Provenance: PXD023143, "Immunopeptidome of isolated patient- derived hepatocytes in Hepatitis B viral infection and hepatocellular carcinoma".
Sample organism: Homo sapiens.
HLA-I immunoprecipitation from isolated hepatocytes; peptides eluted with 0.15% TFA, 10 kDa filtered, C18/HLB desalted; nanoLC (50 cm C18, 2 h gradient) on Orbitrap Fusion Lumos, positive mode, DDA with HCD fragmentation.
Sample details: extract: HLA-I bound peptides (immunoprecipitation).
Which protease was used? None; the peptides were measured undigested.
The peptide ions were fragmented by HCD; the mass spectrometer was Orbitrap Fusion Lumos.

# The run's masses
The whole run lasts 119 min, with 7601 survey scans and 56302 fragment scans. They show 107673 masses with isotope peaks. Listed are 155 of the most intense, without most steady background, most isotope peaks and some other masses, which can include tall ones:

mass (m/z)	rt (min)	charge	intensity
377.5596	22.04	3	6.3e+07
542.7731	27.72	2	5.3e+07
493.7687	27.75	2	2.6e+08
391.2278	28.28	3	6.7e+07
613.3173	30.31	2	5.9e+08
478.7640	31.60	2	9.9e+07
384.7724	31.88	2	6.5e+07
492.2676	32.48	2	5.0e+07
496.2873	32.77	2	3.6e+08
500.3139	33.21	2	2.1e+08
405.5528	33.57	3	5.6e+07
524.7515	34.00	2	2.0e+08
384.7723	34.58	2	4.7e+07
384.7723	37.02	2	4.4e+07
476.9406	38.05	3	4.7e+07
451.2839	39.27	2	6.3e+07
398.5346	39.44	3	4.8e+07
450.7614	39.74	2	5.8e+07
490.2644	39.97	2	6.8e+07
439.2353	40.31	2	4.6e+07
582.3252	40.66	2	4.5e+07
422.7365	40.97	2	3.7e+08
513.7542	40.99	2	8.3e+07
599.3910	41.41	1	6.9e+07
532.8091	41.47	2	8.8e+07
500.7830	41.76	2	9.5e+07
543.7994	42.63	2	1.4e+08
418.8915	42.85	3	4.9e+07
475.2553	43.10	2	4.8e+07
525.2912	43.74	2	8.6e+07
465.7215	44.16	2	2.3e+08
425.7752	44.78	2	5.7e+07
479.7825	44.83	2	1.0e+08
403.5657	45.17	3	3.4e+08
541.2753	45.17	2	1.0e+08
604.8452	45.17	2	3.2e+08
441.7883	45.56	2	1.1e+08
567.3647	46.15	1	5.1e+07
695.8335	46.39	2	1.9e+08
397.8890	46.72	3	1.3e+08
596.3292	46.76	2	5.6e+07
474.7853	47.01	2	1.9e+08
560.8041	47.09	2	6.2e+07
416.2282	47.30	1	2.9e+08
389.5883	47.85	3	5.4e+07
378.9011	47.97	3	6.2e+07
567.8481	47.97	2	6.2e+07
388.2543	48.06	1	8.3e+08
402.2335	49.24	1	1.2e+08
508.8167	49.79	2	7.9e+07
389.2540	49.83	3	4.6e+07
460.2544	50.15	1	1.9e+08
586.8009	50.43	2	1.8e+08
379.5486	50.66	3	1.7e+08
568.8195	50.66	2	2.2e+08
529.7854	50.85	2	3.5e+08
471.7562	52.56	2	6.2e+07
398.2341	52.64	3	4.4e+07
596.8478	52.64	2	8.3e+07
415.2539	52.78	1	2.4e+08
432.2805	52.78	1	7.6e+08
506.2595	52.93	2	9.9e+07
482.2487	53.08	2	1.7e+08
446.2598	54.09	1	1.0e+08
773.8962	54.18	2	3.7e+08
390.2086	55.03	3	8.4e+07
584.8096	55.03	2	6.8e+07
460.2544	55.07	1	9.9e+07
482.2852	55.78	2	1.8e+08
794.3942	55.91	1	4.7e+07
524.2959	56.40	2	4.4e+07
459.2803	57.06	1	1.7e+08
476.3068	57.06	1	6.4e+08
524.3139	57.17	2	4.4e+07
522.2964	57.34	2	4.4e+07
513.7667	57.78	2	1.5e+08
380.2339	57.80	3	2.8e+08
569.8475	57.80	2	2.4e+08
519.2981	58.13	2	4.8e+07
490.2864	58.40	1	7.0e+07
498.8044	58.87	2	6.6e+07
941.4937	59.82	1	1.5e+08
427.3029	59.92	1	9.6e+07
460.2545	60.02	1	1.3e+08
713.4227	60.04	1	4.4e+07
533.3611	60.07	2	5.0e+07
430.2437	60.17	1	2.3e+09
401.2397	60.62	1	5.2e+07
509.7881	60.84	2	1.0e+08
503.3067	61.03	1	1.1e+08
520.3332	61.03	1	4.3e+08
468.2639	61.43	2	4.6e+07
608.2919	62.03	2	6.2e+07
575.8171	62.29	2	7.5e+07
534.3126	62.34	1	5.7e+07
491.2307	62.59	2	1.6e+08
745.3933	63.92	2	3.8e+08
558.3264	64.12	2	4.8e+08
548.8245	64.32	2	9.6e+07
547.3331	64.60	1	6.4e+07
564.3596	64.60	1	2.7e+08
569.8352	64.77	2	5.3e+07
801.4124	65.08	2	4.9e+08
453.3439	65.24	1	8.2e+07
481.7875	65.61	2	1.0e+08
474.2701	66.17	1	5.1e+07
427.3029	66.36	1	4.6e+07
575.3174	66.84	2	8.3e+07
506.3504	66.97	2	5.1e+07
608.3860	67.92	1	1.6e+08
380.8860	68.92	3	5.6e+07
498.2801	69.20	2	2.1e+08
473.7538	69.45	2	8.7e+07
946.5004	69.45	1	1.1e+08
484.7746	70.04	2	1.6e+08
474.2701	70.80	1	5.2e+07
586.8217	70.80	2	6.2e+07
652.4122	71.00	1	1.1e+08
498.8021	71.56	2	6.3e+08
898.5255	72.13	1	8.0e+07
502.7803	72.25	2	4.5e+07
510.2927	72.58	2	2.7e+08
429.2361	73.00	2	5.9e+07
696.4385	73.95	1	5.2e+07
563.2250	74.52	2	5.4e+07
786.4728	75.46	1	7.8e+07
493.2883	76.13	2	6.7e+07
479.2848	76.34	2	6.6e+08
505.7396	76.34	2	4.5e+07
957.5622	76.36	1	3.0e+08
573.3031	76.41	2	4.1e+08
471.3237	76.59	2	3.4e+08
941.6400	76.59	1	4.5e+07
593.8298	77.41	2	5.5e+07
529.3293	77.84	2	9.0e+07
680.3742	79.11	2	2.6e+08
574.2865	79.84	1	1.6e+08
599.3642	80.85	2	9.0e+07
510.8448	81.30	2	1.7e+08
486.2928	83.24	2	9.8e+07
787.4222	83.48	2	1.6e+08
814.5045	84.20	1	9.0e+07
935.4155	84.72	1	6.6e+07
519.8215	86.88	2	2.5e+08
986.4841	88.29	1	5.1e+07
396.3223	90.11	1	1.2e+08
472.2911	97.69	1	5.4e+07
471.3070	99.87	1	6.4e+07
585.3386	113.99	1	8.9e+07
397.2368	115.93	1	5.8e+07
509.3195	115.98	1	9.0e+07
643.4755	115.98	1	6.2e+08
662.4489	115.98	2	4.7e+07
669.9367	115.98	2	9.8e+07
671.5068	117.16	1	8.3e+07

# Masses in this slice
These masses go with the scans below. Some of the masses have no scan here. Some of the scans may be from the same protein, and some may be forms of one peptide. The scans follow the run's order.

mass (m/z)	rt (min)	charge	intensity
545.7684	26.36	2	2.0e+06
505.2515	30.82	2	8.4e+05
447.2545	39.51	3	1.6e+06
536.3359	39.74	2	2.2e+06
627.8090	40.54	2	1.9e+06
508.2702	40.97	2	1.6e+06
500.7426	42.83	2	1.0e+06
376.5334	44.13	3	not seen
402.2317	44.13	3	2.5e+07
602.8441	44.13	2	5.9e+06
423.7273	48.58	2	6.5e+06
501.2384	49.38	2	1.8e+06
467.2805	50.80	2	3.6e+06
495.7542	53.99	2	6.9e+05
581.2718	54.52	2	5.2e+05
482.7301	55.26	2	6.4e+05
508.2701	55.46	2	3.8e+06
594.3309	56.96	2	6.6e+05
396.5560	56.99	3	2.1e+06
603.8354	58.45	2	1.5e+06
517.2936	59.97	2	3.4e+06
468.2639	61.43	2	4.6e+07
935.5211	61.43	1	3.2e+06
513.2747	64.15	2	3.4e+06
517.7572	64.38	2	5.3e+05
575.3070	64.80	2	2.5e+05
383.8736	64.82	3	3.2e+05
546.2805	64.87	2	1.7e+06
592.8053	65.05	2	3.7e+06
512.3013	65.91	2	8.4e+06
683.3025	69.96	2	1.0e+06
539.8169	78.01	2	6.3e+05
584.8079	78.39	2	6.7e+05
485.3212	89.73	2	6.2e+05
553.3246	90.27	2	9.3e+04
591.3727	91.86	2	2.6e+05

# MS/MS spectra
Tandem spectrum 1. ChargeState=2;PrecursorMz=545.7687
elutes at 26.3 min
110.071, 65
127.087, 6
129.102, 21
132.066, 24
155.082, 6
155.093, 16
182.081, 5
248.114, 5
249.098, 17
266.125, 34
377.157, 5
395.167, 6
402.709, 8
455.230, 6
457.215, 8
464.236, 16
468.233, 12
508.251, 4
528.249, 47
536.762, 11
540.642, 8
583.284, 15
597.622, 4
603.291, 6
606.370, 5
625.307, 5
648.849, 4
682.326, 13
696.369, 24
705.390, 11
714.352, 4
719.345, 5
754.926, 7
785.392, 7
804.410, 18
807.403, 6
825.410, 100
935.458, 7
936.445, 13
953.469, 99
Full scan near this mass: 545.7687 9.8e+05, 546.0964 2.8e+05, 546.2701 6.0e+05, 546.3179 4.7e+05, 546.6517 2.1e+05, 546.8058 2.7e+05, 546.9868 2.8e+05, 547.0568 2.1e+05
Fragment annotation: 182.08 [y1]; 583.28 [y5]; 696.37 [y6]; 825.41 [y7]; 953.47 [y8]; 266.13 [b2]; 395.17 [b3]; 508.25 [b4]; 455.23 [b8^2]; 807.40 [y7-H2O]; 935.46 [y8-H2O]; 936.45 [y8-NH3]; 468.23 [y8-H2O^2]; 248.11 [b2-H2O]; 249.10 [b2-NH3]; 377.16 [b3-H2O]; 804.41 [b7-H2O]; 402.71 [b7-H2O^2]; 536.76 [prec-H2O^2]; 110.07 [Imm-H]
Likeliest peptide: HQEIARSSY, confident, 99%
Source protein: Protein arginine N-methyltransferase 7 (PRMT7, Q9NVM4)

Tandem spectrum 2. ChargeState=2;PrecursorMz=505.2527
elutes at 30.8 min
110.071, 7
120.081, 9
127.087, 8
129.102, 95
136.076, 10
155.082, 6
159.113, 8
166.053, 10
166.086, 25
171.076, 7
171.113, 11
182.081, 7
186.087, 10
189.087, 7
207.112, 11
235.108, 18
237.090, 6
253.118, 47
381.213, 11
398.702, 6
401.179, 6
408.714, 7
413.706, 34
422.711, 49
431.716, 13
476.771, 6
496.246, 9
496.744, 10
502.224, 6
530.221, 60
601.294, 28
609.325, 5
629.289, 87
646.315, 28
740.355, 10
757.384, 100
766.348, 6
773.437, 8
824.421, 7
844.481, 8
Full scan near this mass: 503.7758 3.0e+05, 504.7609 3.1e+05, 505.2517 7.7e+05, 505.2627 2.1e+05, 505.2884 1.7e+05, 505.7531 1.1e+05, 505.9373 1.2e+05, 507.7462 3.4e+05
Fragment annotation: 166.09 [y1]; 253.12 [y2]; 381.21 [y3]; 609.33 [y5]; 401.18 [b3]; 530.22 [b4]; 629.29 [b5]; 757.38 [b6]; 422.71 [b7^2]; 235.11 [y2-H2O]; 740.36 [b6-NH3]; 413.71 [b7-H2O^2]; 502.22 [a4]; 601.29 [a5]; 496.25 [prec-H2O^2]; 120.08 [Imm-F]; 496.74 [prec-H2O^2 13C]
Likeliest peptide: RDEEVKSF, confident, 99%
Source protein: Ethanolamine kinase 1 (ETNK1, Q9HBU6)

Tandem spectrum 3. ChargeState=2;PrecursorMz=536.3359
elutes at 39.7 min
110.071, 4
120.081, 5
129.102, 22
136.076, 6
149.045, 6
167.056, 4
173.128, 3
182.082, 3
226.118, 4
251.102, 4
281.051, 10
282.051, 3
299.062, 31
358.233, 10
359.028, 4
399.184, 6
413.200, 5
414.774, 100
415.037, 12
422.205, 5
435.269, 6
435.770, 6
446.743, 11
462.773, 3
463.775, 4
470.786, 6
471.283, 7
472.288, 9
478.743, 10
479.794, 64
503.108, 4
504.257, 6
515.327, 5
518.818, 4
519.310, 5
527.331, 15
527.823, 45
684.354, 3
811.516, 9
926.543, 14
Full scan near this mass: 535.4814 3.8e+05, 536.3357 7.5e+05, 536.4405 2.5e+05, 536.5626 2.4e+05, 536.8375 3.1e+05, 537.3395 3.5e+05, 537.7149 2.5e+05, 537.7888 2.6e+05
Fragment annotation: 414.77 [y7^2]; 472.29 [y8^2]; 435.27 [b7^2]; 470.79 [b8^2]; 811.52 [y7-NH3]; 926.54 [y8-NH3]; 463.78 [y8-NH3^2]; 226.12 [b2-H2O]; 527.33 [prec-H2O^2]; 527.82 [prec-NH3^2]; 435.77 [b7^2 13C]
Likeliest peptide: KDSIRIRAL, fairly confident, 95%
Source protein: Protein unc-45 homolog A (UNC45A, Q9H3U1)

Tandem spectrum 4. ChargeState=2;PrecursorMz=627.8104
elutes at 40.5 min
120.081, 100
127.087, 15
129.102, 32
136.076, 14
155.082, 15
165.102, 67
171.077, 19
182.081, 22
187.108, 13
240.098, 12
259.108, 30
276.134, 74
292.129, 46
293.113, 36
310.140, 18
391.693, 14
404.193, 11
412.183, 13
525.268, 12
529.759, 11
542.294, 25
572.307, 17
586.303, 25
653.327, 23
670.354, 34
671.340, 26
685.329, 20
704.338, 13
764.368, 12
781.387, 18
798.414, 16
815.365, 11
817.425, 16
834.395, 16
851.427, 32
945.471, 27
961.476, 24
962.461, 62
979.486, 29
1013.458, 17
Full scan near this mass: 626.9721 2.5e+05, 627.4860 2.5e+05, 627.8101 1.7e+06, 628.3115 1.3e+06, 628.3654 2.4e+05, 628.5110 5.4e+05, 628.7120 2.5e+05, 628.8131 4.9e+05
Fragment annotation: 182.08 [y1]; 310.14 [y2]; 851.43 [y7]; 979.49 [y8]; 276.13 [b2]; 404.19 [b3]; 704.34 [b6]; 817.43 [b7]; 945.47 [b8]; 292.13 [y2-H2O]; 293.11 [y2-NH3]; 834.40 [y7-NH3]; 961.48 [y8-H2O]; 962.46 [y8-NH3]; 259.11 [b2-NH3]; 120.08 [Imm-F]; 136.08 [Imm-Y]
Likeliest peptide: FQQGKDLQQY, confident, 99%
Source protein: E3 ubiquitin-protein ligase RNF213 (RNF213, Q63HN8)

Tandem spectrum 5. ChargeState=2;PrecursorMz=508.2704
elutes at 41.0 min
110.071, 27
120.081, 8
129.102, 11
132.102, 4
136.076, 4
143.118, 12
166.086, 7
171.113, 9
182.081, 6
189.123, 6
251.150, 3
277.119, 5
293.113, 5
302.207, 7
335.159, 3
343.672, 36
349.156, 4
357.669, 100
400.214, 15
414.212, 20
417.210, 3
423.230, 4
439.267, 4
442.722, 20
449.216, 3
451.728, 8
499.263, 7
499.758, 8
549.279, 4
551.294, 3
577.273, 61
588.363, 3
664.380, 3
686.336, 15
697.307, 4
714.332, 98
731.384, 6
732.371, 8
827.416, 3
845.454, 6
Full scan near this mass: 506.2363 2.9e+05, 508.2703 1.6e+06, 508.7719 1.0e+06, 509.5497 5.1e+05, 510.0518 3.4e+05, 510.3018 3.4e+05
Fragment annotation: 132.10 [y1]; 189.12 [y2]; 302.21 [y3]; 439.27 [y4]; 449.22 [b3]; 577.27 [b4]; 714.33 [b5]; 357.67 [b5^2]; 827.42 [b6]; 414.21 [b6^2]; 442.72 [b7^2]; 171.11 [y2-H2O]; 697.31 [b5-NH3]; 349.16 [b5-NH3^2]; 549.28 [a4]; 686.34 [a5]; 499.26 [prec-H2O^2]; 499.76 [prec-NH3^2]; 251.15 [HI internal]; 293.11 [EY internal]; 110.07 [Imm-H]; 136.08 [Imm-Y]
Likeliest peptide: REYQHIGL, confident, 99%
Source protein: Helicase SRCAP (SRCAP, Q6ZRS2)

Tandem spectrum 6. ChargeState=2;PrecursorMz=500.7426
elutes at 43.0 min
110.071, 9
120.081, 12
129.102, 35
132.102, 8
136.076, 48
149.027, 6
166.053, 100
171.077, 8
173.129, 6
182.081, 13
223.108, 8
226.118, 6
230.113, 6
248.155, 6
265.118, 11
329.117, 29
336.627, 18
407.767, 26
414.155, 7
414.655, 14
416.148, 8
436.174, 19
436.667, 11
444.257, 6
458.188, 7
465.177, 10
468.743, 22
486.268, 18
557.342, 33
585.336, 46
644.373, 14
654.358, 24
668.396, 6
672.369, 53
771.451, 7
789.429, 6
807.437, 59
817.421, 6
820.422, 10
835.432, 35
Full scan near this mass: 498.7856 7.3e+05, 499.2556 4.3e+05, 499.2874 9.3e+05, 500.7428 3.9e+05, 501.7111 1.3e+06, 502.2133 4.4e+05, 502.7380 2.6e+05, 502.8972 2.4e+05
Fragment annotation: 166.05 [y1]; 329.12 [y2]; 416.15 [y3]; 486.27 [b4]; 585.34 [b5]; 672.37 [b6]; 835.43 [b7]; 265.12 [y2-CH4SO]; 654.36 [b6-H2O]; 817.42 [b7-H2O]; 557.34 [a5]; 644.37 [a6]; 807.44 [a7]; 468.74 [prec-CH4SO^2]; 136.08 [Imm-Y]
Likeliest peptide: RDTLVSYM[Oxidation], confident, 99%
Source protein: E3 ubiquitin-protein ligase RNF213 (RNF213, Q63HN8)

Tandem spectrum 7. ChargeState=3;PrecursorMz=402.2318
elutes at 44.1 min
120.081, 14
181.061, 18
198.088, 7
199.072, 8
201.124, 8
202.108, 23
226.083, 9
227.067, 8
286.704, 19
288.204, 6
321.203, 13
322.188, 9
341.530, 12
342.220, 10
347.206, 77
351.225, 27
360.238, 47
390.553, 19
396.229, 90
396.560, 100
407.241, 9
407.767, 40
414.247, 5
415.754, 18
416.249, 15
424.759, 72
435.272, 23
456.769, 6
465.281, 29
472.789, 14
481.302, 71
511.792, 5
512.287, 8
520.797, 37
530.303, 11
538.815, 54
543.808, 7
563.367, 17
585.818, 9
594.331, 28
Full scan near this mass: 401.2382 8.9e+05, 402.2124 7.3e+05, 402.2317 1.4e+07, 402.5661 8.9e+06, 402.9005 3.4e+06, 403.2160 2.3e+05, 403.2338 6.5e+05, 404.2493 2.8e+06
Fragment annotation: 322.19 [y2]; 435.27 [y3]; 563.37 [y4]; 360.24 [y5^2]; 424.76 [y6^2]; 481.30 [y7^2]; 321.20 [y7^3]; 538.82 [y8^2]; 415.75 [y6-H2O^2]; 416.25 [y6-NH3^2]; 472.79 [y7-NH3^2]; 530.30 [y8-NH3^2]; 226.08 [b2-H2O]; 227.07 [b2-NH3]; 511.79 [b8-NH3^2]; 396.23 [prec-H2O^3]; 396.56 [prec-NH3^3]; 414.25 [ERK internal]; 120.08 [Imm-F]
Likeliest peptide: QDLERKLRF, confident, 99%
Source protein: Palladin (PALLD, Q8WX93)

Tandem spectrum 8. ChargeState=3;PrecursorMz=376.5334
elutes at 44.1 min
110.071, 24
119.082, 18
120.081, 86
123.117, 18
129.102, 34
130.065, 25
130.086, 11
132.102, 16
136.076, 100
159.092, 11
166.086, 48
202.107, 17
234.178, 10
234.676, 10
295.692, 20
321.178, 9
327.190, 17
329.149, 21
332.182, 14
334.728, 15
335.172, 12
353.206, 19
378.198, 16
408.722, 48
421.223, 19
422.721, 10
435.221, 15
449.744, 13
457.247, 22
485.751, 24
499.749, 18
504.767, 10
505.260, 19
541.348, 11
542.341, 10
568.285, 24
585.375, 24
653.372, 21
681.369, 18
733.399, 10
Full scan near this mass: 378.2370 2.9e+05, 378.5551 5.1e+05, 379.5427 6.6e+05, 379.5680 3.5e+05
Fragment annotation: 166.09 [y1]; 329.15 [y2]; 449.74 [y7^2]; 504.77 [y8-H2O^2]; 505.26 [y8-NH3^2]; 335.17 [b6-NH3^2]; 120.08 [Imm-F]; 136.08 [Imm-Y]
Likeliest peptide: TQDGRKIYF, fairly confident, 90%
Source protein: Adipocyte plasma membrane-associated protein (APMAP, Q9HDC9)

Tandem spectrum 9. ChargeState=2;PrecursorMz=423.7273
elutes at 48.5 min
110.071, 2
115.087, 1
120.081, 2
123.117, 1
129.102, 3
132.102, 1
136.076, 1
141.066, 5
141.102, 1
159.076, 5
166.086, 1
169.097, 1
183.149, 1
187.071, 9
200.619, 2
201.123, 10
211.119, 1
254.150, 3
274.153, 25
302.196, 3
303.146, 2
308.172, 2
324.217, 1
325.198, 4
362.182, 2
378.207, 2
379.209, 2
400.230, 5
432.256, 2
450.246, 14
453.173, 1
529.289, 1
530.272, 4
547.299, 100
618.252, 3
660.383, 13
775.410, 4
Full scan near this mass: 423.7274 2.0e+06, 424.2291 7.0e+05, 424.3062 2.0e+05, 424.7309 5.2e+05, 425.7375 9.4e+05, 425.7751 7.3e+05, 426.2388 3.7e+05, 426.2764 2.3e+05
Fragment annotation: 166.09 [y1]; 379.21 [y3]; 450.25 [y4]; 547.30 [y5]; 274.15 [y5^2]; 660.38 [y6]; 775.41 [y7]; 187.07 [b2]; 362.18 [y3-NH3]; 530.27 [y5-NH3]; 159.08 [a2]; 141.10 [PA-CO internal]; 169.10 [PA internal]; 325.20 [PAR internal]; 120.08 [Imm-F]
Likeliest peptide: ADLPARGF, confident, 99%
Source protein: Signal peptide peptidase-like 2B (SPPL2B, Q8TCT7)

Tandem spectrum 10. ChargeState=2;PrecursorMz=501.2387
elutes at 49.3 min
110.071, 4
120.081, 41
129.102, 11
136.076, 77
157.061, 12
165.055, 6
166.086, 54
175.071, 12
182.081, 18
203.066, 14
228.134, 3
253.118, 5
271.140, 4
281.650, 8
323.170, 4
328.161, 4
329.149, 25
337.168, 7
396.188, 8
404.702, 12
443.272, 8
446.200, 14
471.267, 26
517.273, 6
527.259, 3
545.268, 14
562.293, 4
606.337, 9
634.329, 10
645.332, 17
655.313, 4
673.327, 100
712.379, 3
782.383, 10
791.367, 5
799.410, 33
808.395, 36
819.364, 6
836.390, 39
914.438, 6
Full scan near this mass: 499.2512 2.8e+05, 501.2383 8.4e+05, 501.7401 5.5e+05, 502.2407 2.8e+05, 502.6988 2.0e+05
Fragment annotation: 166.09 [y1]; 329.15 [y2]; 712.38 [y5]; 799.41 [y6]; 914.44 [y7]; 203.07 [b2]; 446.20 [b4]; 545.27 [b5]; 673.33 [b6]; 337.17 [b6^2]; 836.39 [b7]; 782.38 [y6-NH3]; 527.26 [b5-H2O]; 655.31 [b6-H2O]; 328.16 [b6-H2O^2]; 819.36 [b7-NH3]; 175.07 [a2]; 517.27 [a5]; 645.33 [a6]; 808.40 [a7]; 228.13 [VQ internal]; 471.27 [SRVQ internal]; 120.08 [Imm-F]; 136.08 [Imm-Y]
Likeliest peptide: SDSRVQYF, confident, 99%
Source protein: E3 ubiquitin-protein ligase HECTD3 (HECTD3, Q5T447)

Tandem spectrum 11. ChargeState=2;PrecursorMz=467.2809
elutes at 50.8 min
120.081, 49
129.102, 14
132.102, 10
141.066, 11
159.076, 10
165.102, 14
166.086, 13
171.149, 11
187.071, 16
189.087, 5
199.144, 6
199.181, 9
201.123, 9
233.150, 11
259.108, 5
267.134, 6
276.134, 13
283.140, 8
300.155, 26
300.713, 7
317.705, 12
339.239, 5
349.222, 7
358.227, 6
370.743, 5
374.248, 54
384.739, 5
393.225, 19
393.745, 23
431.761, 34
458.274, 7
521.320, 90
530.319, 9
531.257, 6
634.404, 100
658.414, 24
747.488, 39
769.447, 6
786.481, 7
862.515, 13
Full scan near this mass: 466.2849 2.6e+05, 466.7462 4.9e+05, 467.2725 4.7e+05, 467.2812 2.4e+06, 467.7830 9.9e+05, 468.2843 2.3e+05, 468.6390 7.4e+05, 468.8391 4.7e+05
Fragment annotation: 166.09 [y1]; 393.23 [y3]; 521.32 [y4]; 634.40 [y5]; 317.71 [y5^2]; 747.49 [y6]; 374.25 [y6^2]; 862.52 [y7]; 431.76 [y7^2]; 187.07 [b2]; 300.16 [b3]; 349.22 [b6^2]; 384.74 [b7^2]; 159.08 [a2]; 458.27 [prec-H2O^2]; 120.08 [Imm-F]
Likeliest peptide: ADLLKRAF, confident, 99%
Source protein: DNA-dependent protein kinase catalytic subunit (PRKDC, P78527)

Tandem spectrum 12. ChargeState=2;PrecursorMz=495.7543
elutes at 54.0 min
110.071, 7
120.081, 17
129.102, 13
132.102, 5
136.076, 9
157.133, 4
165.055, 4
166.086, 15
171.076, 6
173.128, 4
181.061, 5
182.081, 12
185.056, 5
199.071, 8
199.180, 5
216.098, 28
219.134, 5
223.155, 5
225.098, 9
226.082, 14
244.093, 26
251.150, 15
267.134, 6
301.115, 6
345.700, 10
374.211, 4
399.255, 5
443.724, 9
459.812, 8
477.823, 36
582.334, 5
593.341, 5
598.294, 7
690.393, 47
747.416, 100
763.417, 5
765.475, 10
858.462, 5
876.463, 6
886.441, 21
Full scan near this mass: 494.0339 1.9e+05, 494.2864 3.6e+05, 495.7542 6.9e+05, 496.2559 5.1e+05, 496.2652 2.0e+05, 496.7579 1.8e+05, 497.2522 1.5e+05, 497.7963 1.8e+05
Fragment annotation: 166.09 [y1]; 267.13 [y2]; 593.34 [y5]; 690.39 [y6]; 345.70 [y6^2]; 747.42 [y7]; 374.21 [y7^2]; 876.46 [y8]; 244.09 [b2]; 301.12 [b3]; 226.08 [b2-H2O]; 216.10 [a2]; 120.08 [Imm-F]
Likeliest peptide: NEGPGRLTF, confident, 99%
Source protein: DnaJ homolog subfamily C member 25 (DNAJC25, Q9H1X3)

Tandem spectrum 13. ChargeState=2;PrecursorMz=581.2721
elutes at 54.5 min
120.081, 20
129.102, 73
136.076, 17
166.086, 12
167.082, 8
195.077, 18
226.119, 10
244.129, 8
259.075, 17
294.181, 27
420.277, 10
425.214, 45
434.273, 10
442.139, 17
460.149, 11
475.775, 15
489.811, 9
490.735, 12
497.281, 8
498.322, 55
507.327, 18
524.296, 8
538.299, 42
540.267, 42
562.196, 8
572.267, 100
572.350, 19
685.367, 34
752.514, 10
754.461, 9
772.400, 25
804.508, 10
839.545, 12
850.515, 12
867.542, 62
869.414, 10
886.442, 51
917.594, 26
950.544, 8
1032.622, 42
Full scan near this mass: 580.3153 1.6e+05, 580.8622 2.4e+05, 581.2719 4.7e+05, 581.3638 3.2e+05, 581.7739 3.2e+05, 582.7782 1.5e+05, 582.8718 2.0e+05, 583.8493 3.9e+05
Fragment annotation: 425.21 [y3]; 538.30 [y4]; 685.37 [y5]; 772.40 [y6]; 886.44 [y7]; 490.74 [b8^2]; 869.41 [y7-NH3]; 259.08 [b2-NH3]; 460.15 [b4-NH3]; 572.27 [prec-H2O^2]; 120.08 [Imm-F]; 136.08 [Imm-Y]
Likeliest peptide: QM[Oxidation]NSFLSRY, confident, 99%
Source protein: Exocyst complex component 3 (EXOC3, O60645)

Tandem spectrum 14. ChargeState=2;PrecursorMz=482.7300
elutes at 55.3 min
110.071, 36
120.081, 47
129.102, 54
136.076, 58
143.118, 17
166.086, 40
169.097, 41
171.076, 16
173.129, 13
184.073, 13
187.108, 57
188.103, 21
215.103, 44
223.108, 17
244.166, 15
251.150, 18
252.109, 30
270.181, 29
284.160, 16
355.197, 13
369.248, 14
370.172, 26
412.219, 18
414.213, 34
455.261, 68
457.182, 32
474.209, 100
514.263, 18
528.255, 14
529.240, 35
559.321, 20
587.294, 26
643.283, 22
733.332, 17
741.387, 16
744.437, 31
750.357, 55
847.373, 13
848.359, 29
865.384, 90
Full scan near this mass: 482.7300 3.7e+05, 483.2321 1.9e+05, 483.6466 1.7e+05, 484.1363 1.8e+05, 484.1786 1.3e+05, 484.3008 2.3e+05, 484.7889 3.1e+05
Fragment annotation: 166.09 [y1]; 223.11 [y2]; 474.21 [y4]; 587.29 [y5]; 750.36 [y6]; 865.38 [y7]; 215.10 [b2]; 457.18 [y4-NH3]; 733.33 [y6-NH3]; 847.37 [y7-H2O]; 848.36 [y7-NH3]; 187.11 [a2]; 251.15 [IH internal]; 252.11 [HN internal]; 414.21 [YIH internal]; 528.26 [YIHN internal]; 529.24 [DYIH internal]; 110.07 [Imm-H]; 120.08 [Imm-F]; 136.08 [Imm-Y]
Likeliest peptide: VDYIHNGF, confident, 99%
Source protein: FHF complex subunit HOOK-interacting protein 1B (FHIP1B, Q8N612)

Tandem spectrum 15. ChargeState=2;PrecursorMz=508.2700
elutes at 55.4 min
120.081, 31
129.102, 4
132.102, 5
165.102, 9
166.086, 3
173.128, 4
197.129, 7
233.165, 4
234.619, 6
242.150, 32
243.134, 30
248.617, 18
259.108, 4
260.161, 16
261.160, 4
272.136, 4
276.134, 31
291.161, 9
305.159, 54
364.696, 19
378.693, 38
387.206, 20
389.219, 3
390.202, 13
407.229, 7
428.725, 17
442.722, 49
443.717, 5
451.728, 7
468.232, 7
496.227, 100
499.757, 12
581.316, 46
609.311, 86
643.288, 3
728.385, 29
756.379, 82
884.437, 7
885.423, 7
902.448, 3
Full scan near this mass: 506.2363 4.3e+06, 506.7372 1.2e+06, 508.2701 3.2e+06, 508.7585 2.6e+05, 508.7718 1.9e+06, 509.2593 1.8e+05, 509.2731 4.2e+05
Fragment annotation: 132.10 [y1]; 260.16 [y2]; 407.23 [y3]; 272.14 [b2]; 496.23 [b4]; 248.62 [b4^2]; 609.31 [b5]; 305.16 [b5^2]; 756.38 [b6]; 378.69 [b6^2]; 884.44 [b7]; 442.72 [b7^2]; 242.15 [y2-H2O]; 243.13 [y2-NH3]; 389.22 [y3-H2O]; 390.20 [y3-NH3]; 468.23 [a4]; 581.32 [a5]; 728.39 [a6]; 499.76 [prec-NH3^2]; 233.17 [IF-CO internal]; 261.16 [IF internal]; 276.13 [FQ internal]; 120.08 [Imm-F]
Likeliest peptide: RDSHIFQL, fairly confident, 95%
Source protein: E3 ubiquitin-protein ligase RNF213 (RNF213, Q63HN8)

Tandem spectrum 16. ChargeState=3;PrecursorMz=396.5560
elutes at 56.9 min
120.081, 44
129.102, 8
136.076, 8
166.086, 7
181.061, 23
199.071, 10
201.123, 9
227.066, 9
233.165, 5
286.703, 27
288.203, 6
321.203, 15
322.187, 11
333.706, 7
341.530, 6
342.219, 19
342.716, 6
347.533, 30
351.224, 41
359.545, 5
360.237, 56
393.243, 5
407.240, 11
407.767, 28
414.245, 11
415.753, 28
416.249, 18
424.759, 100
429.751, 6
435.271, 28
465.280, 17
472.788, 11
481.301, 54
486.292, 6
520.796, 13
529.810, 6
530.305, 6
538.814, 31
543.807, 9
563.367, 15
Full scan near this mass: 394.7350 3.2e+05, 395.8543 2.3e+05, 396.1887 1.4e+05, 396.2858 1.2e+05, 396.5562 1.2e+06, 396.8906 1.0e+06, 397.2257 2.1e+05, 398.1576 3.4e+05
Compared with scan 7, the neutral mass is about 17.03 Da lighter. Recurring here: that scan's y2, y3, y4, y5^2, y6^2, y7^2, y7^3 and y8^2.
Fragment annotation: 166.09 [y1]; 322.19 [y2]; 435.27 [y3]; 563.37 [y4]; 360.24 [y5^2]; 424.76 [y6^2]; 481.30 [y7^2]; 321.20 [y7^3]; 538.81 [y8^2]; 359.55 [y8^3]; 227.07 [b2]; 415.75 [y6-H2O^2]; 416.25 [y6-NH3^2]; 472.79 [y7-NH3^2]; 529.81 [y8-H2O^2]; 530.31 [y8-NH3^2]; 199.07 [a2]; 414.25 [ERK internal]; 120.08 [Imm-F]
Likeliest peptide: [Gln->pyro-Glu]-QDLERKLRF, confident, 99%
Source protein: Palladin (PALLD, Q8WX93)

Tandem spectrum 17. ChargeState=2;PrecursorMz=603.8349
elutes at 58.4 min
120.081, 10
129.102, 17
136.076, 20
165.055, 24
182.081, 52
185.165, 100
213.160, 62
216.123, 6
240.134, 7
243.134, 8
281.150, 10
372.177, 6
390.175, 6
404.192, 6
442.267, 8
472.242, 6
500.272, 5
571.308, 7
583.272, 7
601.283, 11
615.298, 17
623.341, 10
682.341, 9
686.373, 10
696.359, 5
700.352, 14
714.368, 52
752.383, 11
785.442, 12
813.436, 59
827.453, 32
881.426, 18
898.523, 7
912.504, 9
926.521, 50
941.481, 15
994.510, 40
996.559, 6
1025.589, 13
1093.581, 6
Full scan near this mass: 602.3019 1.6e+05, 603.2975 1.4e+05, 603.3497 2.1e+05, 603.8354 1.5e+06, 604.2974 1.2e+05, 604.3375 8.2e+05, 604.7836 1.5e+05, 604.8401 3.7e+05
Fragment annotation: 182.08 [y1]; 281.15 [y2]; 623.34 [y5]; 752.38 [y6]; 881.43 [y7]; 994.51 [y8]; 1093.58 [y9]; 213.16 [b2]; 827.45 [b7]; 926.52 [b8]; 1025.59 [b9]; 185.17 [a2]; 898.52 [a8]; 243.13 [IE internal]; 372.18 [IEE internal]; 442.27 [KDVV internal]; 472.24 [EKDV internal]; 500.27 [IEEK internal]; 136.08 [Imm-Y]
Likeliest peptide: IVIEEKDVVY, confident, 99%
Source protein: E3 ubiquitin-protein ligase RNF213 (RNF213, Q63HN8)

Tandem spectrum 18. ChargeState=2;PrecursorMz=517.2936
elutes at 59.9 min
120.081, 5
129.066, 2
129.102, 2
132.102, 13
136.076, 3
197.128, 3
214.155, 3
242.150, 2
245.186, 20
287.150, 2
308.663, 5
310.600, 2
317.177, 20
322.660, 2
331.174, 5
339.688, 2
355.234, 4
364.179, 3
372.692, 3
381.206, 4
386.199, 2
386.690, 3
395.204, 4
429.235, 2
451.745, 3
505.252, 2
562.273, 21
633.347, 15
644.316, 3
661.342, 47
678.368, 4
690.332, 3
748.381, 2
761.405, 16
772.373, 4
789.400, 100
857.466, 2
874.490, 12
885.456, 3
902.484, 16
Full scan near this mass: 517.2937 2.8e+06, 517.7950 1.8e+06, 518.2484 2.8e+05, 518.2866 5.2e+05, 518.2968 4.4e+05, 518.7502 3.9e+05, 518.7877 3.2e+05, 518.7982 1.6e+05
Fragment annotation: 132.10 [y1]; 245.19 [y2]; 505.25 [b4]; 562.27 [b5]; 661.34 [b6]; 331.17 [b6^2]; 789.40 [b7]; 395.20 [b7^2]; 902.48 [b8]; 451.75 [b8^2]; 355.23 [y3-H2O]; 287.15 [b2-NH3]; 644.32 [b6-NH3]; 322.66 [b6-NH3^2]; 772.37 [b7-NH3]; 386.20 [b7-H2O^2]; 386.69 [b7-NH3^2]; 885.46 [b8-NH3]; 633.35 [a6]; 761.41 [a7]; 874.49 [a8]; 214.16 [QL-CO internal]; 242.15 [QL internal]; 120.08 [Imm-F]
Likeliest peptide: FRSNGVQLL, confident, 99%
Source protein: Protein unc-45 homolog A (UNC45A, Q9H3U1)

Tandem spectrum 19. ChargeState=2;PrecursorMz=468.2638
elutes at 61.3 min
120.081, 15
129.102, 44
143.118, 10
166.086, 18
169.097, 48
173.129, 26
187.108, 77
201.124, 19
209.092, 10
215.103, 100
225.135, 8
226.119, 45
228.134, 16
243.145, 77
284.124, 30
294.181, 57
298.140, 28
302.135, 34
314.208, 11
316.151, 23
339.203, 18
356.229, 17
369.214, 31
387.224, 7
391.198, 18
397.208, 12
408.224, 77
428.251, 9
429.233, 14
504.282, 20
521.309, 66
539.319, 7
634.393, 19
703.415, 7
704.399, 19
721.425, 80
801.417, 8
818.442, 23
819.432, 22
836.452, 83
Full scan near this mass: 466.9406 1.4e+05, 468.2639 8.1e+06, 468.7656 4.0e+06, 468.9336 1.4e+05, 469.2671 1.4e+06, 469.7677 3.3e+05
Fragment annotation: 166.09 [y1]; 294.18 [y2]; 408.22 [y3]; 521.31 [y4]; 634.39 [y5]; 721.43 [y6]; 836.45 [y7]; 215.10 [b2]; 302.14 [b3]; 391.20 [y3-NH3]; 504.28 [y4-NH3]; 703.42 [y6-H2O]; 704.40 [y6-NH3]; 818.44 [y7-H2O]; 819.43 [y7-NH3]; 284.12 [b3-H2O]; 397.21 [b4-H2O]; 187.11 [a2]; 173.13 [SL-CO internal]; 201.12 [SL internal]; 228.13 [IN internal]; 243.15 [NK internal]; 298.14 [DSL-H2O internal]; 314.21 [SLI internal]; 316.15 [DSL internal]; 356.23 [INK internal]; 428.25 [SLIN internal]; 429.23 [DSLI internal]; 120.08 [Imm-F]
Likeliest peptide: VDSLINKF, confident, 99%
Source protein: Cingulin (CGN, Q9P2M7)

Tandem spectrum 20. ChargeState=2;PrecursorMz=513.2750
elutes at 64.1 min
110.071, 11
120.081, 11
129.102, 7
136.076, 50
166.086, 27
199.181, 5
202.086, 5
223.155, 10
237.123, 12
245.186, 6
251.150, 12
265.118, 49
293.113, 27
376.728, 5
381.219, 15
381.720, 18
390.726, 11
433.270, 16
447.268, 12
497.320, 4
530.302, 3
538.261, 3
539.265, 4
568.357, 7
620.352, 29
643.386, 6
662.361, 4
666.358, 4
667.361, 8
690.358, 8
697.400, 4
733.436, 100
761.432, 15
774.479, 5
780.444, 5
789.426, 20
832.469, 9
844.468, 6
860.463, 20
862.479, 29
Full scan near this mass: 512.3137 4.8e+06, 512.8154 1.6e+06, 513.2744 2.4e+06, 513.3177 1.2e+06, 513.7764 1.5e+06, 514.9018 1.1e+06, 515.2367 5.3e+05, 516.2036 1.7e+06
Fragment annotation: 166.09 [y1]; 237.12 [y2]; 620.35 [y6]; 733.44 [y7]; 862.48 [y8]; 293.11 [b2]; 690.36 [b6]; 789.43 [b7]; 860.46 [b8]; 844.47 [y8-H2O]; 265.12 [a2]; 662.36 [a6]; 761.43 [a7]; 832.47 [a8]; 120.08 [Imm-F]; 136.08 [Imm-Y]
Likeliest peptide: YELGRAVAF, confident, 99%
Source protein: 5-hydroxymethyl-dUMP N-hydrolase (DNPH1, O43598)

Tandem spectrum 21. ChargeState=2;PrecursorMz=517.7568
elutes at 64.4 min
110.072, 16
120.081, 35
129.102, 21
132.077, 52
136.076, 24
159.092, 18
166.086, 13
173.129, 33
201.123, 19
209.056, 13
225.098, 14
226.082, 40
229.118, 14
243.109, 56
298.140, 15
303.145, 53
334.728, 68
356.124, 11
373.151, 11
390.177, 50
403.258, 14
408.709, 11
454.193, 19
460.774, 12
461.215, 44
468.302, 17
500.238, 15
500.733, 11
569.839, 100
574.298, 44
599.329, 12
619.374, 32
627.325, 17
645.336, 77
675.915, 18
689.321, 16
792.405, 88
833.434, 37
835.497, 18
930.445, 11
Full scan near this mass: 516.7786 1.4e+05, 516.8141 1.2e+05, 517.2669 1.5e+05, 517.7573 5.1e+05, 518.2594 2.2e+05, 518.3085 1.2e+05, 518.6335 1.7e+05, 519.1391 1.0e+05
Fragment annotation: 166.09 [y1]; 303.15 [y2]; 792.41 [y7]; 243.11 [b2]; 390.18 [b3]; 461.22 [b4]; 574.30 [b5]; 645.34 [b6]; 225.10 [b2-H2O]; 226.08 [b2-NH3]; 373.15 [b3-NH3]; 627.33 [b6-H2O]; 110.07 [Imm-H]; 120.08 [Imm-F]
Likeliest peptide: NQFALASHF, confident, 99%
Source protein: Ethanolamine kinase 1 (ETNK1, Q9HBU6)

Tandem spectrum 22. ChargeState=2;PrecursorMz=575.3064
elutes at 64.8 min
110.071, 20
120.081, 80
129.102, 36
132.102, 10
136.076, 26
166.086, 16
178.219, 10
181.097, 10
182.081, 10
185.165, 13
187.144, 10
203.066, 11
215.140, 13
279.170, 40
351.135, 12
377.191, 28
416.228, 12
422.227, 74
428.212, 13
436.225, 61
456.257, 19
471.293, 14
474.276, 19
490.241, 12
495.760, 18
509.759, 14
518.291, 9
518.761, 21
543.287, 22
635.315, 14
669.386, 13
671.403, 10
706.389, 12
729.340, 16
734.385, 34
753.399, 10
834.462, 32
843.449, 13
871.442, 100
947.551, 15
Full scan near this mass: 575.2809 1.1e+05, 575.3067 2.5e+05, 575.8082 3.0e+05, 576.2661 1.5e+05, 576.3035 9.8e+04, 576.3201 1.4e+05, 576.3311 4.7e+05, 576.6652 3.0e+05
Fragment annotation: 132.10 [y1]; 279.17 [y2]; 416.23 [y3]; 671.40 [y5]; 834.46 [y6]; 947.55 [y7]; 474.28 [y7^2]; 203.07 [b2]; 635.32 [b5]; 734.39 [b6]; 871.44 [b7]; 436.23 [b7^2]; 509.76 [b8^2]; 706.39 [a6]; 843.45 [a7]; 110.07 [Imm-H]; 120.08 [Imm-F]; 136.08 [Imm-Y]
Likeliest peptide: SDLYRVHFL, confident, 99%
Source protein: Transforming growth factor-beta receptor-associated protein 1 (TGFBRAP1, Q8WUH2)

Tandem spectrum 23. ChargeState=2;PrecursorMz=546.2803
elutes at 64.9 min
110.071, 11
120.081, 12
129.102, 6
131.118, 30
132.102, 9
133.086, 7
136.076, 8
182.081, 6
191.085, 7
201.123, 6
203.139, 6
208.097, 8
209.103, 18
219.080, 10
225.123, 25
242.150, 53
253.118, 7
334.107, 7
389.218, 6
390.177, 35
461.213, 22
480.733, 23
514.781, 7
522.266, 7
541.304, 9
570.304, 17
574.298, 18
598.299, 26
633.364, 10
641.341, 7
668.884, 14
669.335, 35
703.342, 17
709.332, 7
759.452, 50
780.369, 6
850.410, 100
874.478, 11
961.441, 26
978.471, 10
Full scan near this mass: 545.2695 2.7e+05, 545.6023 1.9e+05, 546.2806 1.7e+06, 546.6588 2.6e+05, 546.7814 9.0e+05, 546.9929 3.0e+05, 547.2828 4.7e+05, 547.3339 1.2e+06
Fragment annotation: 182.08 [y1]; 253.12 [y2]; 390.18 [y3]; 461.21 [y4]; 574.30 [y5]; 703.34 [y6]; 850.41 [y7]; 978.47 [y8]; 242.15 [b2]; 389.22 [b3]; 961.44 [y8-NH3]; 480.73 [y8-H2O^2]; 225.12 [b2-NH3]; 209.10 [AH internal]; 110.07 [Imm-H]; 120.08 [Imm-F]; 136.08 [Imm-Y]
Likeliest peptide: IQFEIAHAY, confident, 99%
Source protein: KIF-binding protein (KIFBP, Q96EK5)

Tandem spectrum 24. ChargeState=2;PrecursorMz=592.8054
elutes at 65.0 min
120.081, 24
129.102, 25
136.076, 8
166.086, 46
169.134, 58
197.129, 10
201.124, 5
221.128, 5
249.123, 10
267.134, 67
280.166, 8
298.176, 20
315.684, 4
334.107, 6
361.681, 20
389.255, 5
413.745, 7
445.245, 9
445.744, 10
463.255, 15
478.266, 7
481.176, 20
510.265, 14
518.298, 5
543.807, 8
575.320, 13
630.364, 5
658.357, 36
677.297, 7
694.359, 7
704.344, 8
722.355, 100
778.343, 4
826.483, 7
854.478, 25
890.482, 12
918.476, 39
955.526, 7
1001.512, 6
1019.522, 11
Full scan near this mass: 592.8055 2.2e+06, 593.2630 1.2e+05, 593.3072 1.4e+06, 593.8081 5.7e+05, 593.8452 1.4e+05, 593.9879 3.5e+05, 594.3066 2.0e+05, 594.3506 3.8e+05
Fragment annotation: 166.09 [y1]; 267.13 [y2]; 463.26 [y4]; 389.26 [b3]; 518.30 [b4]; 575.32 [b5]; 722.36 [b6]; 361.68 [b6^2]; 918.48 [b8]; 1019.52 [b9]; 510.27 [b9^2]; 249.12 [y2-H2O]; 445.25 [y4-H2O]; 778.34 [y7-H2O]; 658.36 [b6-CH4SO]; 704.34 [b6-H2O]; 854.48 [b8-CH4SO]; 955.53 [b9-CH4SO]; 1001.51 [b9-H2O]; 694.36 [a6]; 890.48 [a8]; 169.13 [PV-CO internal]; 197.13 [PV internal]; 201.12 [VT internal]; 280.17 [PVT-H2O internal]; 298.18 [PVT internal]; 334.11 [EGM[Oxidation] internal]; 481.18 [FEGM[Oxidation] internal]; 120.08 [Imm-F]
Likeliest peptide: KIFEGM[Oxidation]PVTF, confident, 99%
Source protein: Palladin (PALLD, Q8WX93)

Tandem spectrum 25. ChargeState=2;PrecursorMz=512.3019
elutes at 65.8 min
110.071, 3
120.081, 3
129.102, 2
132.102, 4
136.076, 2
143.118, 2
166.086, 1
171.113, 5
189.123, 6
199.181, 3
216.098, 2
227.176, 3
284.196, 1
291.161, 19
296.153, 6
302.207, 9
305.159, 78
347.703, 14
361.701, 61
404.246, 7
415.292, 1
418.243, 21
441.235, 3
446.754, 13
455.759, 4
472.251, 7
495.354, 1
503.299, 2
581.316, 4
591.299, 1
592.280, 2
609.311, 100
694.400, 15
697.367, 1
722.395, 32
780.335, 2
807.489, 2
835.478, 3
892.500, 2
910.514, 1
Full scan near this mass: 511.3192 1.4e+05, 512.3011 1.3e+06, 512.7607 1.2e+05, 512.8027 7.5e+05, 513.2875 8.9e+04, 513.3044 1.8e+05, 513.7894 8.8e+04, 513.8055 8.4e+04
Fragment annotation: 132.10 [y1]; 189.12 [y2]; 302.21 [y3]; 415.29 [y4]; 472.25 [b4]; 609.31 [b5]; 305.16 [b5^2]; 722.40 [b6]; 361.70 [b6^2]; 835.48 [b7]; 418.24 [b7^2]; 892.50 [b8]; 446.75 [b8^2]; 171.11 [y2-H2O]; 284.20 [y3-H2O]; 591.30 [b5-H2O]; 592.28 [b5-NH3]; 296.15 [b5-H2O^2]; 581.32 [a5]; 694.40 [a6]; 807.49 [a7]; 503.30 [prec-H2O^2]; 199.18 [IL-CO internal]; 227.18 [IL internal]; 110.07 [Imm-H]
Likeliest peptide: RDLSHILGI, confident, 99%
Source protein: E3 ubiquitin-protein ligase RNF213 (RNF213, Q63HN8)

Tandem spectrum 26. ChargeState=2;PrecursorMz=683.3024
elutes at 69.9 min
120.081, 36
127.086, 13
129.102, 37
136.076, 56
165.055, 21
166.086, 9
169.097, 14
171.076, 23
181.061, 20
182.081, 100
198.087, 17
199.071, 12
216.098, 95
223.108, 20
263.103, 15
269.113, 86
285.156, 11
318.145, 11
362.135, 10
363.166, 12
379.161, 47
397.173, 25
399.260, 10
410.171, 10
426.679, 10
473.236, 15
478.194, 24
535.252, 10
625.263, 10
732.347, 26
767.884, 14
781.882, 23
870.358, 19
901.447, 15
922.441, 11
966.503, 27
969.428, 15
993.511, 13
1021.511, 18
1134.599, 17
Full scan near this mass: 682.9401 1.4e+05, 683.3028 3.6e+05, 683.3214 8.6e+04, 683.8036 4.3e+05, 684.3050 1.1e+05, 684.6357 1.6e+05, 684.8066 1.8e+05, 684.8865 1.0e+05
Fragment annotation: 182.08 [y1]; 269.11 [y2]; 397.17 [y3]; 216.10 [b2]; 363.17 [b3]; 478.19 [b4]; 625.26 [b5]; 870.36 [b8]; 969.43 [b9]; 379.16 [y3-H2O]; 535.25 [y5-H2O]; 198.09 [b2-H2O]; 199.07 [b2-NH3]; 263.10 [FD internal]; 285.16 [GVQ internal]; 410.17 [FDF internal]; 120.08 [Imm-F]; 136.08 [Imm-Y]
Likeliest peptide: SQFDFSTGVQSY, confident, 99%
Source protein: DNA-dependent protein kinase catalytic subunit (PRKDC, P78527)

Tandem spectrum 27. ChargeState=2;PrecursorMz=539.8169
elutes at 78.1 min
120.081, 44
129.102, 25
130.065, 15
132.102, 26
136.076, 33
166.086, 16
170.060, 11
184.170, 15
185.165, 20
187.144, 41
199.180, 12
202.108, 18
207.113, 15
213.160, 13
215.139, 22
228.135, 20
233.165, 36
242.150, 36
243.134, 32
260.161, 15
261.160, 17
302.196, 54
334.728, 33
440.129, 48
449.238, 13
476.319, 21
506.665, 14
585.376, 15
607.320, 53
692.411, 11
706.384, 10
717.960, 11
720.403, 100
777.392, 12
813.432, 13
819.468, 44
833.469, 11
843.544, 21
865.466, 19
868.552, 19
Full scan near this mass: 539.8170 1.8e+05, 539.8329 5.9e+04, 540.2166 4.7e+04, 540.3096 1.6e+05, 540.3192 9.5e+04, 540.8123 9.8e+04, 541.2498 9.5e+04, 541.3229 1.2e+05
Fragment annotation: 132.10 [y1]; 260.16 [y2]; 607.32 [b5]; 720.40 [b6]; 819.47 [b7]; 242.15 [y2-H2O]; 243.13 [y2-NH3]; 692.41 [a6]
Likeliest peptide: HQIDLIVQL, fairly confident, 90% or LHELNVLQL, doubtful, 5%
The evidence is split between these peptides.
Source protein: Cyclin-dependent kinase 10 (CDK10, Q15131)

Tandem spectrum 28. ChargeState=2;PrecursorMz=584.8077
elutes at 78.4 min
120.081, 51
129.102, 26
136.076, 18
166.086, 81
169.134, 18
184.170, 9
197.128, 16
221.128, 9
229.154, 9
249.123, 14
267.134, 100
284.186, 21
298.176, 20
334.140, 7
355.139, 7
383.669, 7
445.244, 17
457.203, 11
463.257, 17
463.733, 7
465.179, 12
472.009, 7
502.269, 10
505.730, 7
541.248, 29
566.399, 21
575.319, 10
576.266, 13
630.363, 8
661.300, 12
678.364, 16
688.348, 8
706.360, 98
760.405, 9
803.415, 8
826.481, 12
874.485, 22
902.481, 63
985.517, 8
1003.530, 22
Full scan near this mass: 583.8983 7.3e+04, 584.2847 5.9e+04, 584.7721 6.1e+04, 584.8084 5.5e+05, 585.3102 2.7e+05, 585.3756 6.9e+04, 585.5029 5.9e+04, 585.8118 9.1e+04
Against scan 24, this peptide measures about 16.00 Da lighter. The peaks in common include scan 24's b5, y1, y2 and y4. Shifted by that mass, divided by the ion's charge: scan 24's b6 to 706.36, b8 to 902.48, b9 to 1003.53, b9^2 to 502.27.
Fragment annotation: 166.09 [y1]; 267.13 [y2]; 463.26 [y4]; 575.32 [b5]; 706.36 [b6]; 803.42 [b7]; 902.48 [b8]; 1003.53 [b9]; 502.27 [b9^2]; 249.12 [y2-H2O]; 445.24 [y4-H2O]; 688.35 [b6-H2O]; 985.52 [b9-H2O]; 678.36 [a6]; 874.49 [a8]; 169.13 [PV-CO internal]; 197.13 [PV internal]; 298.18 [PVT internal]; 334.14 [FEG internal]; 465.18 [FEGM internal]; 120.08 [Imm-F]
Likeliest peptide: KIFEGMPVTF, confident, 99%
Source protein: Palladin (PALLD, Q8WX93)

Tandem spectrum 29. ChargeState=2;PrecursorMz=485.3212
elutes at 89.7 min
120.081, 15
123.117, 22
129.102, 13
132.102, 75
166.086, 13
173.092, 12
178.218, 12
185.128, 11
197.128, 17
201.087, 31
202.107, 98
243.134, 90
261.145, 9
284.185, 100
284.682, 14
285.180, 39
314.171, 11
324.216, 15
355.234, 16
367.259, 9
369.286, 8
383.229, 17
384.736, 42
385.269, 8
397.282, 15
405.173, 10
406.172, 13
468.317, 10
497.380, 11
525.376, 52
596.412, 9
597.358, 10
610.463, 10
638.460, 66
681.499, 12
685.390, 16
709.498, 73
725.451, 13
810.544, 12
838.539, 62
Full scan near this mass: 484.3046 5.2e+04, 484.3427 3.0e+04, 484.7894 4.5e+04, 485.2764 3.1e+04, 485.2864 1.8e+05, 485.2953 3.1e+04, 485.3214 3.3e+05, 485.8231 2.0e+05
Fragment annotation: 132.10 [y1]; 261.15 [y2]; 525.38 [b5]; 638.46 [b6]; 709.50 [b7]; 838.54 [b8]; 243.13 [y2-H2O]; 314.17 [y3-H2O]; 597.36 [y6-H2O]; 497.38 [a5]; 610.46 [a6]; 681.50 [a7]; 810.54 [a8]; 173.09 [AE-CO internal]; 185.13 [LA internal]; 201.09 [AE internal]; 355.23 [GLLA internal]; 397.28 [LLGL internal]
Likeliest peptide: KLLGLLAEL, confident, 99%
Source protein: Nuclear receptor subfamily 1 group I member 3 (NR1I3, Q14994)

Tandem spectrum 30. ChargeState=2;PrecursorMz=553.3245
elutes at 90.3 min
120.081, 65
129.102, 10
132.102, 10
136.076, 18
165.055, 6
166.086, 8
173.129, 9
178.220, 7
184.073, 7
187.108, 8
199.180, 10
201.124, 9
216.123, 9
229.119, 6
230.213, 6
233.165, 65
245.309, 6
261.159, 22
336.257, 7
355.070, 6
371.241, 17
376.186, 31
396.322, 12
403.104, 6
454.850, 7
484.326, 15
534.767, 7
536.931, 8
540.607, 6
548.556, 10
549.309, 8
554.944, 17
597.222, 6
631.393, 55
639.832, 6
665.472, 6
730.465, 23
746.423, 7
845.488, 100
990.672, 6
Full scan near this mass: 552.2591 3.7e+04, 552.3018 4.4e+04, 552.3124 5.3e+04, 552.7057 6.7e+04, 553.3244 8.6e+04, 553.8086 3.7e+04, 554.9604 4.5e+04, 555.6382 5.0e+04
Fragment annotation: 371.24 [y3]; 484.33 [y4]; 631.39 [y5]; 730.47 [y6]; 845.49 [y7]; 261.16 [b2]; 376.19 [b3]; 233.17 [a2]; 201.12 [LD-CO internal]; 229.12 [LD internal]; 120.08 [Imm-F]
Likeliest peptide: FLDVFLPRV, confident, 99%
Source protein: DNA-dependent protein kinase catalytic subunit (PRKDC, P78527)

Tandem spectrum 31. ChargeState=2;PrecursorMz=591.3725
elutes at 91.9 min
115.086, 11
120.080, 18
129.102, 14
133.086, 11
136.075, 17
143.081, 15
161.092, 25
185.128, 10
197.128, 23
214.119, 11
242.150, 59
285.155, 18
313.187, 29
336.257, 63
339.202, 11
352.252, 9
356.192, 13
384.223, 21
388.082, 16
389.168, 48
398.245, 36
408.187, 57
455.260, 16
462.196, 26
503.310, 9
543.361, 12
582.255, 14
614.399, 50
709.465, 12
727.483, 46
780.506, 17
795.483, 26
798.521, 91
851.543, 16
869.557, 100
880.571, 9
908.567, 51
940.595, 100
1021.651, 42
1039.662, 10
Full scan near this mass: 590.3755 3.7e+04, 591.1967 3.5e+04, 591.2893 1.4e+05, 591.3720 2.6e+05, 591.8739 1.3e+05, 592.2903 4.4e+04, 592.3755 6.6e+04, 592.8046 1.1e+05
Fragment annotation: 161.09 [y2]; 543.36 [y5]; 614.40 [y6]; 727.48 [y7]; 798.52 [y8]; 869.56 [y9]; 940.60 [y10]; 1039.66 [y11]; 143.08 [b2]; 242.15 [b3]; 313.19 [b4]; 384.22 [b5]; 455.26 [b6]; 795.48 [b9]; 398.25 [b9^2]; 908.57 [b10]; 1021.65 [b11]; 115.09 [a2]; 880.57 [a10]; 185.13 [AL internal]; 214.12 [AAA internal]
Likeliest peptide: AAVAAALARLLAA, confident, 99%
Source protein: Signal peptide peptidase-like 2B (SPPL2B, Q8TCT7)

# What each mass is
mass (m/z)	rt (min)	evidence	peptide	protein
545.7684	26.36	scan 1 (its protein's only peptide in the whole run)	HQEIARSSY	PRMT7 (rests on one peptide)
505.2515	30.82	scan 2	RDEEVKSF	ETNK1
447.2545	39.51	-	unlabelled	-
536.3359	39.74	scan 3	KDSIRIRAL	UNC45A
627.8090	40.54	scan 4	FQQGKDLQQY	RNF213
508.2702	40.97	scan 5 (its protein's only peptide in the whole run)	REYQHIGL	SRCAP (rests on one peptide)
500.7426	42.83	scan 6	RDTLVSYM[Oxidation]	RNF213
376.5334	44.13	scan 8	TQDGRKIYF	APMAP
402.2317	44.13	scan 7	QDLERKLRF	PALLD
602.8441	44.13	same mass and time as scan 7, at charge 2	QDLERKLRF	PALLD
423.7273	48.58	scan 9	ADLPARGF	SPPL2B
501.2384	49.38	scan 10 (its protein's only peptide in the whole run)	SDSRVQYF	HECTD3 (rests on one peptide)
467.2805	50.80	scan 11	ADLLKRAF	PRKDC
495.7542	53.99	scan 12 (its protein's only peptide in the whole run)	NEGPGRLTF	DNAJC25 (rests on one peptide)
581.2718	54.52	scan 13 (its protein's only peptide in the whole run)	QM[Oxidation]NSFLSRY	EXOC3 (rests on one peptide)
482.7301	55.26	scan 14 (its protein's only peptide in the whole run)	VDYIHNGF	FHIP1B (rests on one peptide)
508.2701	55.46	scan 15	RDSHIFQL	RNF213
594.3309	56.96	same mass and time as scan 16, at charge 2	[Gln->pyro-Glu]-QDLERKLRF	PALLD
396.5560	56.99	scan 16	[Gln->pyro-Glu]-QDLERKLRF	PALLD
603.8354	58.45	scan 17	IVIEEKDVVY	RNF213
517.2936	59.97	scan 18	FRSNGVQLL	UNC45A
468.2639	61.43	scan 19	VDSLINKF	CGN
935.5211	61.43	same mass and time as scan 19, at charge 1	VDSLINKF	CGN
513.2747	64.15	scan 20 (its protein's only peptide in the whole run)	YELGRAVAF	DNPH1 (rests on one peptide)
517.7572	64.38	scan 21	NQFALASHF	ETNK1
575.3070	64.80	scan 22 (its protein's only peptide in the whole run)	SDLYRVHFL	TGFBRAP1 (rests on one peptide)
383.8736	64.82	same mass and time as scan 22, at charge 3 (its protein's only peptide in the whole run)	SDLYRVHFL	TGFBRAP1 (rests on one peptide)
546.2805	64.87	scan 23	IQFEIAHAY	KIFBP
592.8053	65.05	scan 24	KIFEGM[Oxidation]PVTF	PALLD
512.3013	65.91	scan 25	RDLSHILGI	RNF213
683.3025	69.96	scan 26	SQFDFSTGVQSY	PRKDC
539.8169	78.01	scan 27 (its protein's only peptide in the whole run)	HQIDLIVQL	CDK10 (rests on one peptide)
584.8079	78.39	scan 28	KIFEGMPVTF	PALLD
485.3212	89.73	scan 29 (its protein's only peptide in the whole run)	KLLGLLAEL	NR1I3 (rests on one peptide)
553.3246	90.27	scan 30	FLDVFLPRV	PRKDC
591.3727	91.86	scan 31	AAVAAALARLLAA	SPPL2B

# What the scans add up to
- Scans 2 and 21: 2 peptides of Ethanolamine kinase 1 (ETNK1, Q9HBU6). These scans cover residues 179-186 and 400-408 of its 452 residues.
- Scans 3 and 18: 2 peptides of Protein unc-45 homolog A (UNC45A, Q9H3U1). These scans cover residues 192-200 and 491-499 of its 944 residues.
- Scans 4, 6, 15, 17 and 25: 5 peptides of E3 ubiquitin-protein ligase RNF213 (RNF213, Q63HN8). These scans cover residues 660-668, 1228-1235, 2828-2837, 3149-3158 and 5159-5166 of its 5207 residues.
- Scans 7, 16, 24 and 28: 2 peptides of Palladin (PALLD, Q8WX93). These scans cover residues 906-914 and 1011-1020 of its 1383 residues.
- Scans 9 and 31: 2 peptides of Signal peptide peptidase-like 2B (SPPL2B, Q8TCT7). These scans cover residues 3-15 and 79-86 of its 592 residues.
- Scans 11, 26 and 30: 3 peptides of DNA-dependent protein kinase catalytic subunit (PRKDC, P78527). These scans cover residues 906-914, 2041-2052 and 3880-3887 of its 4128 residues.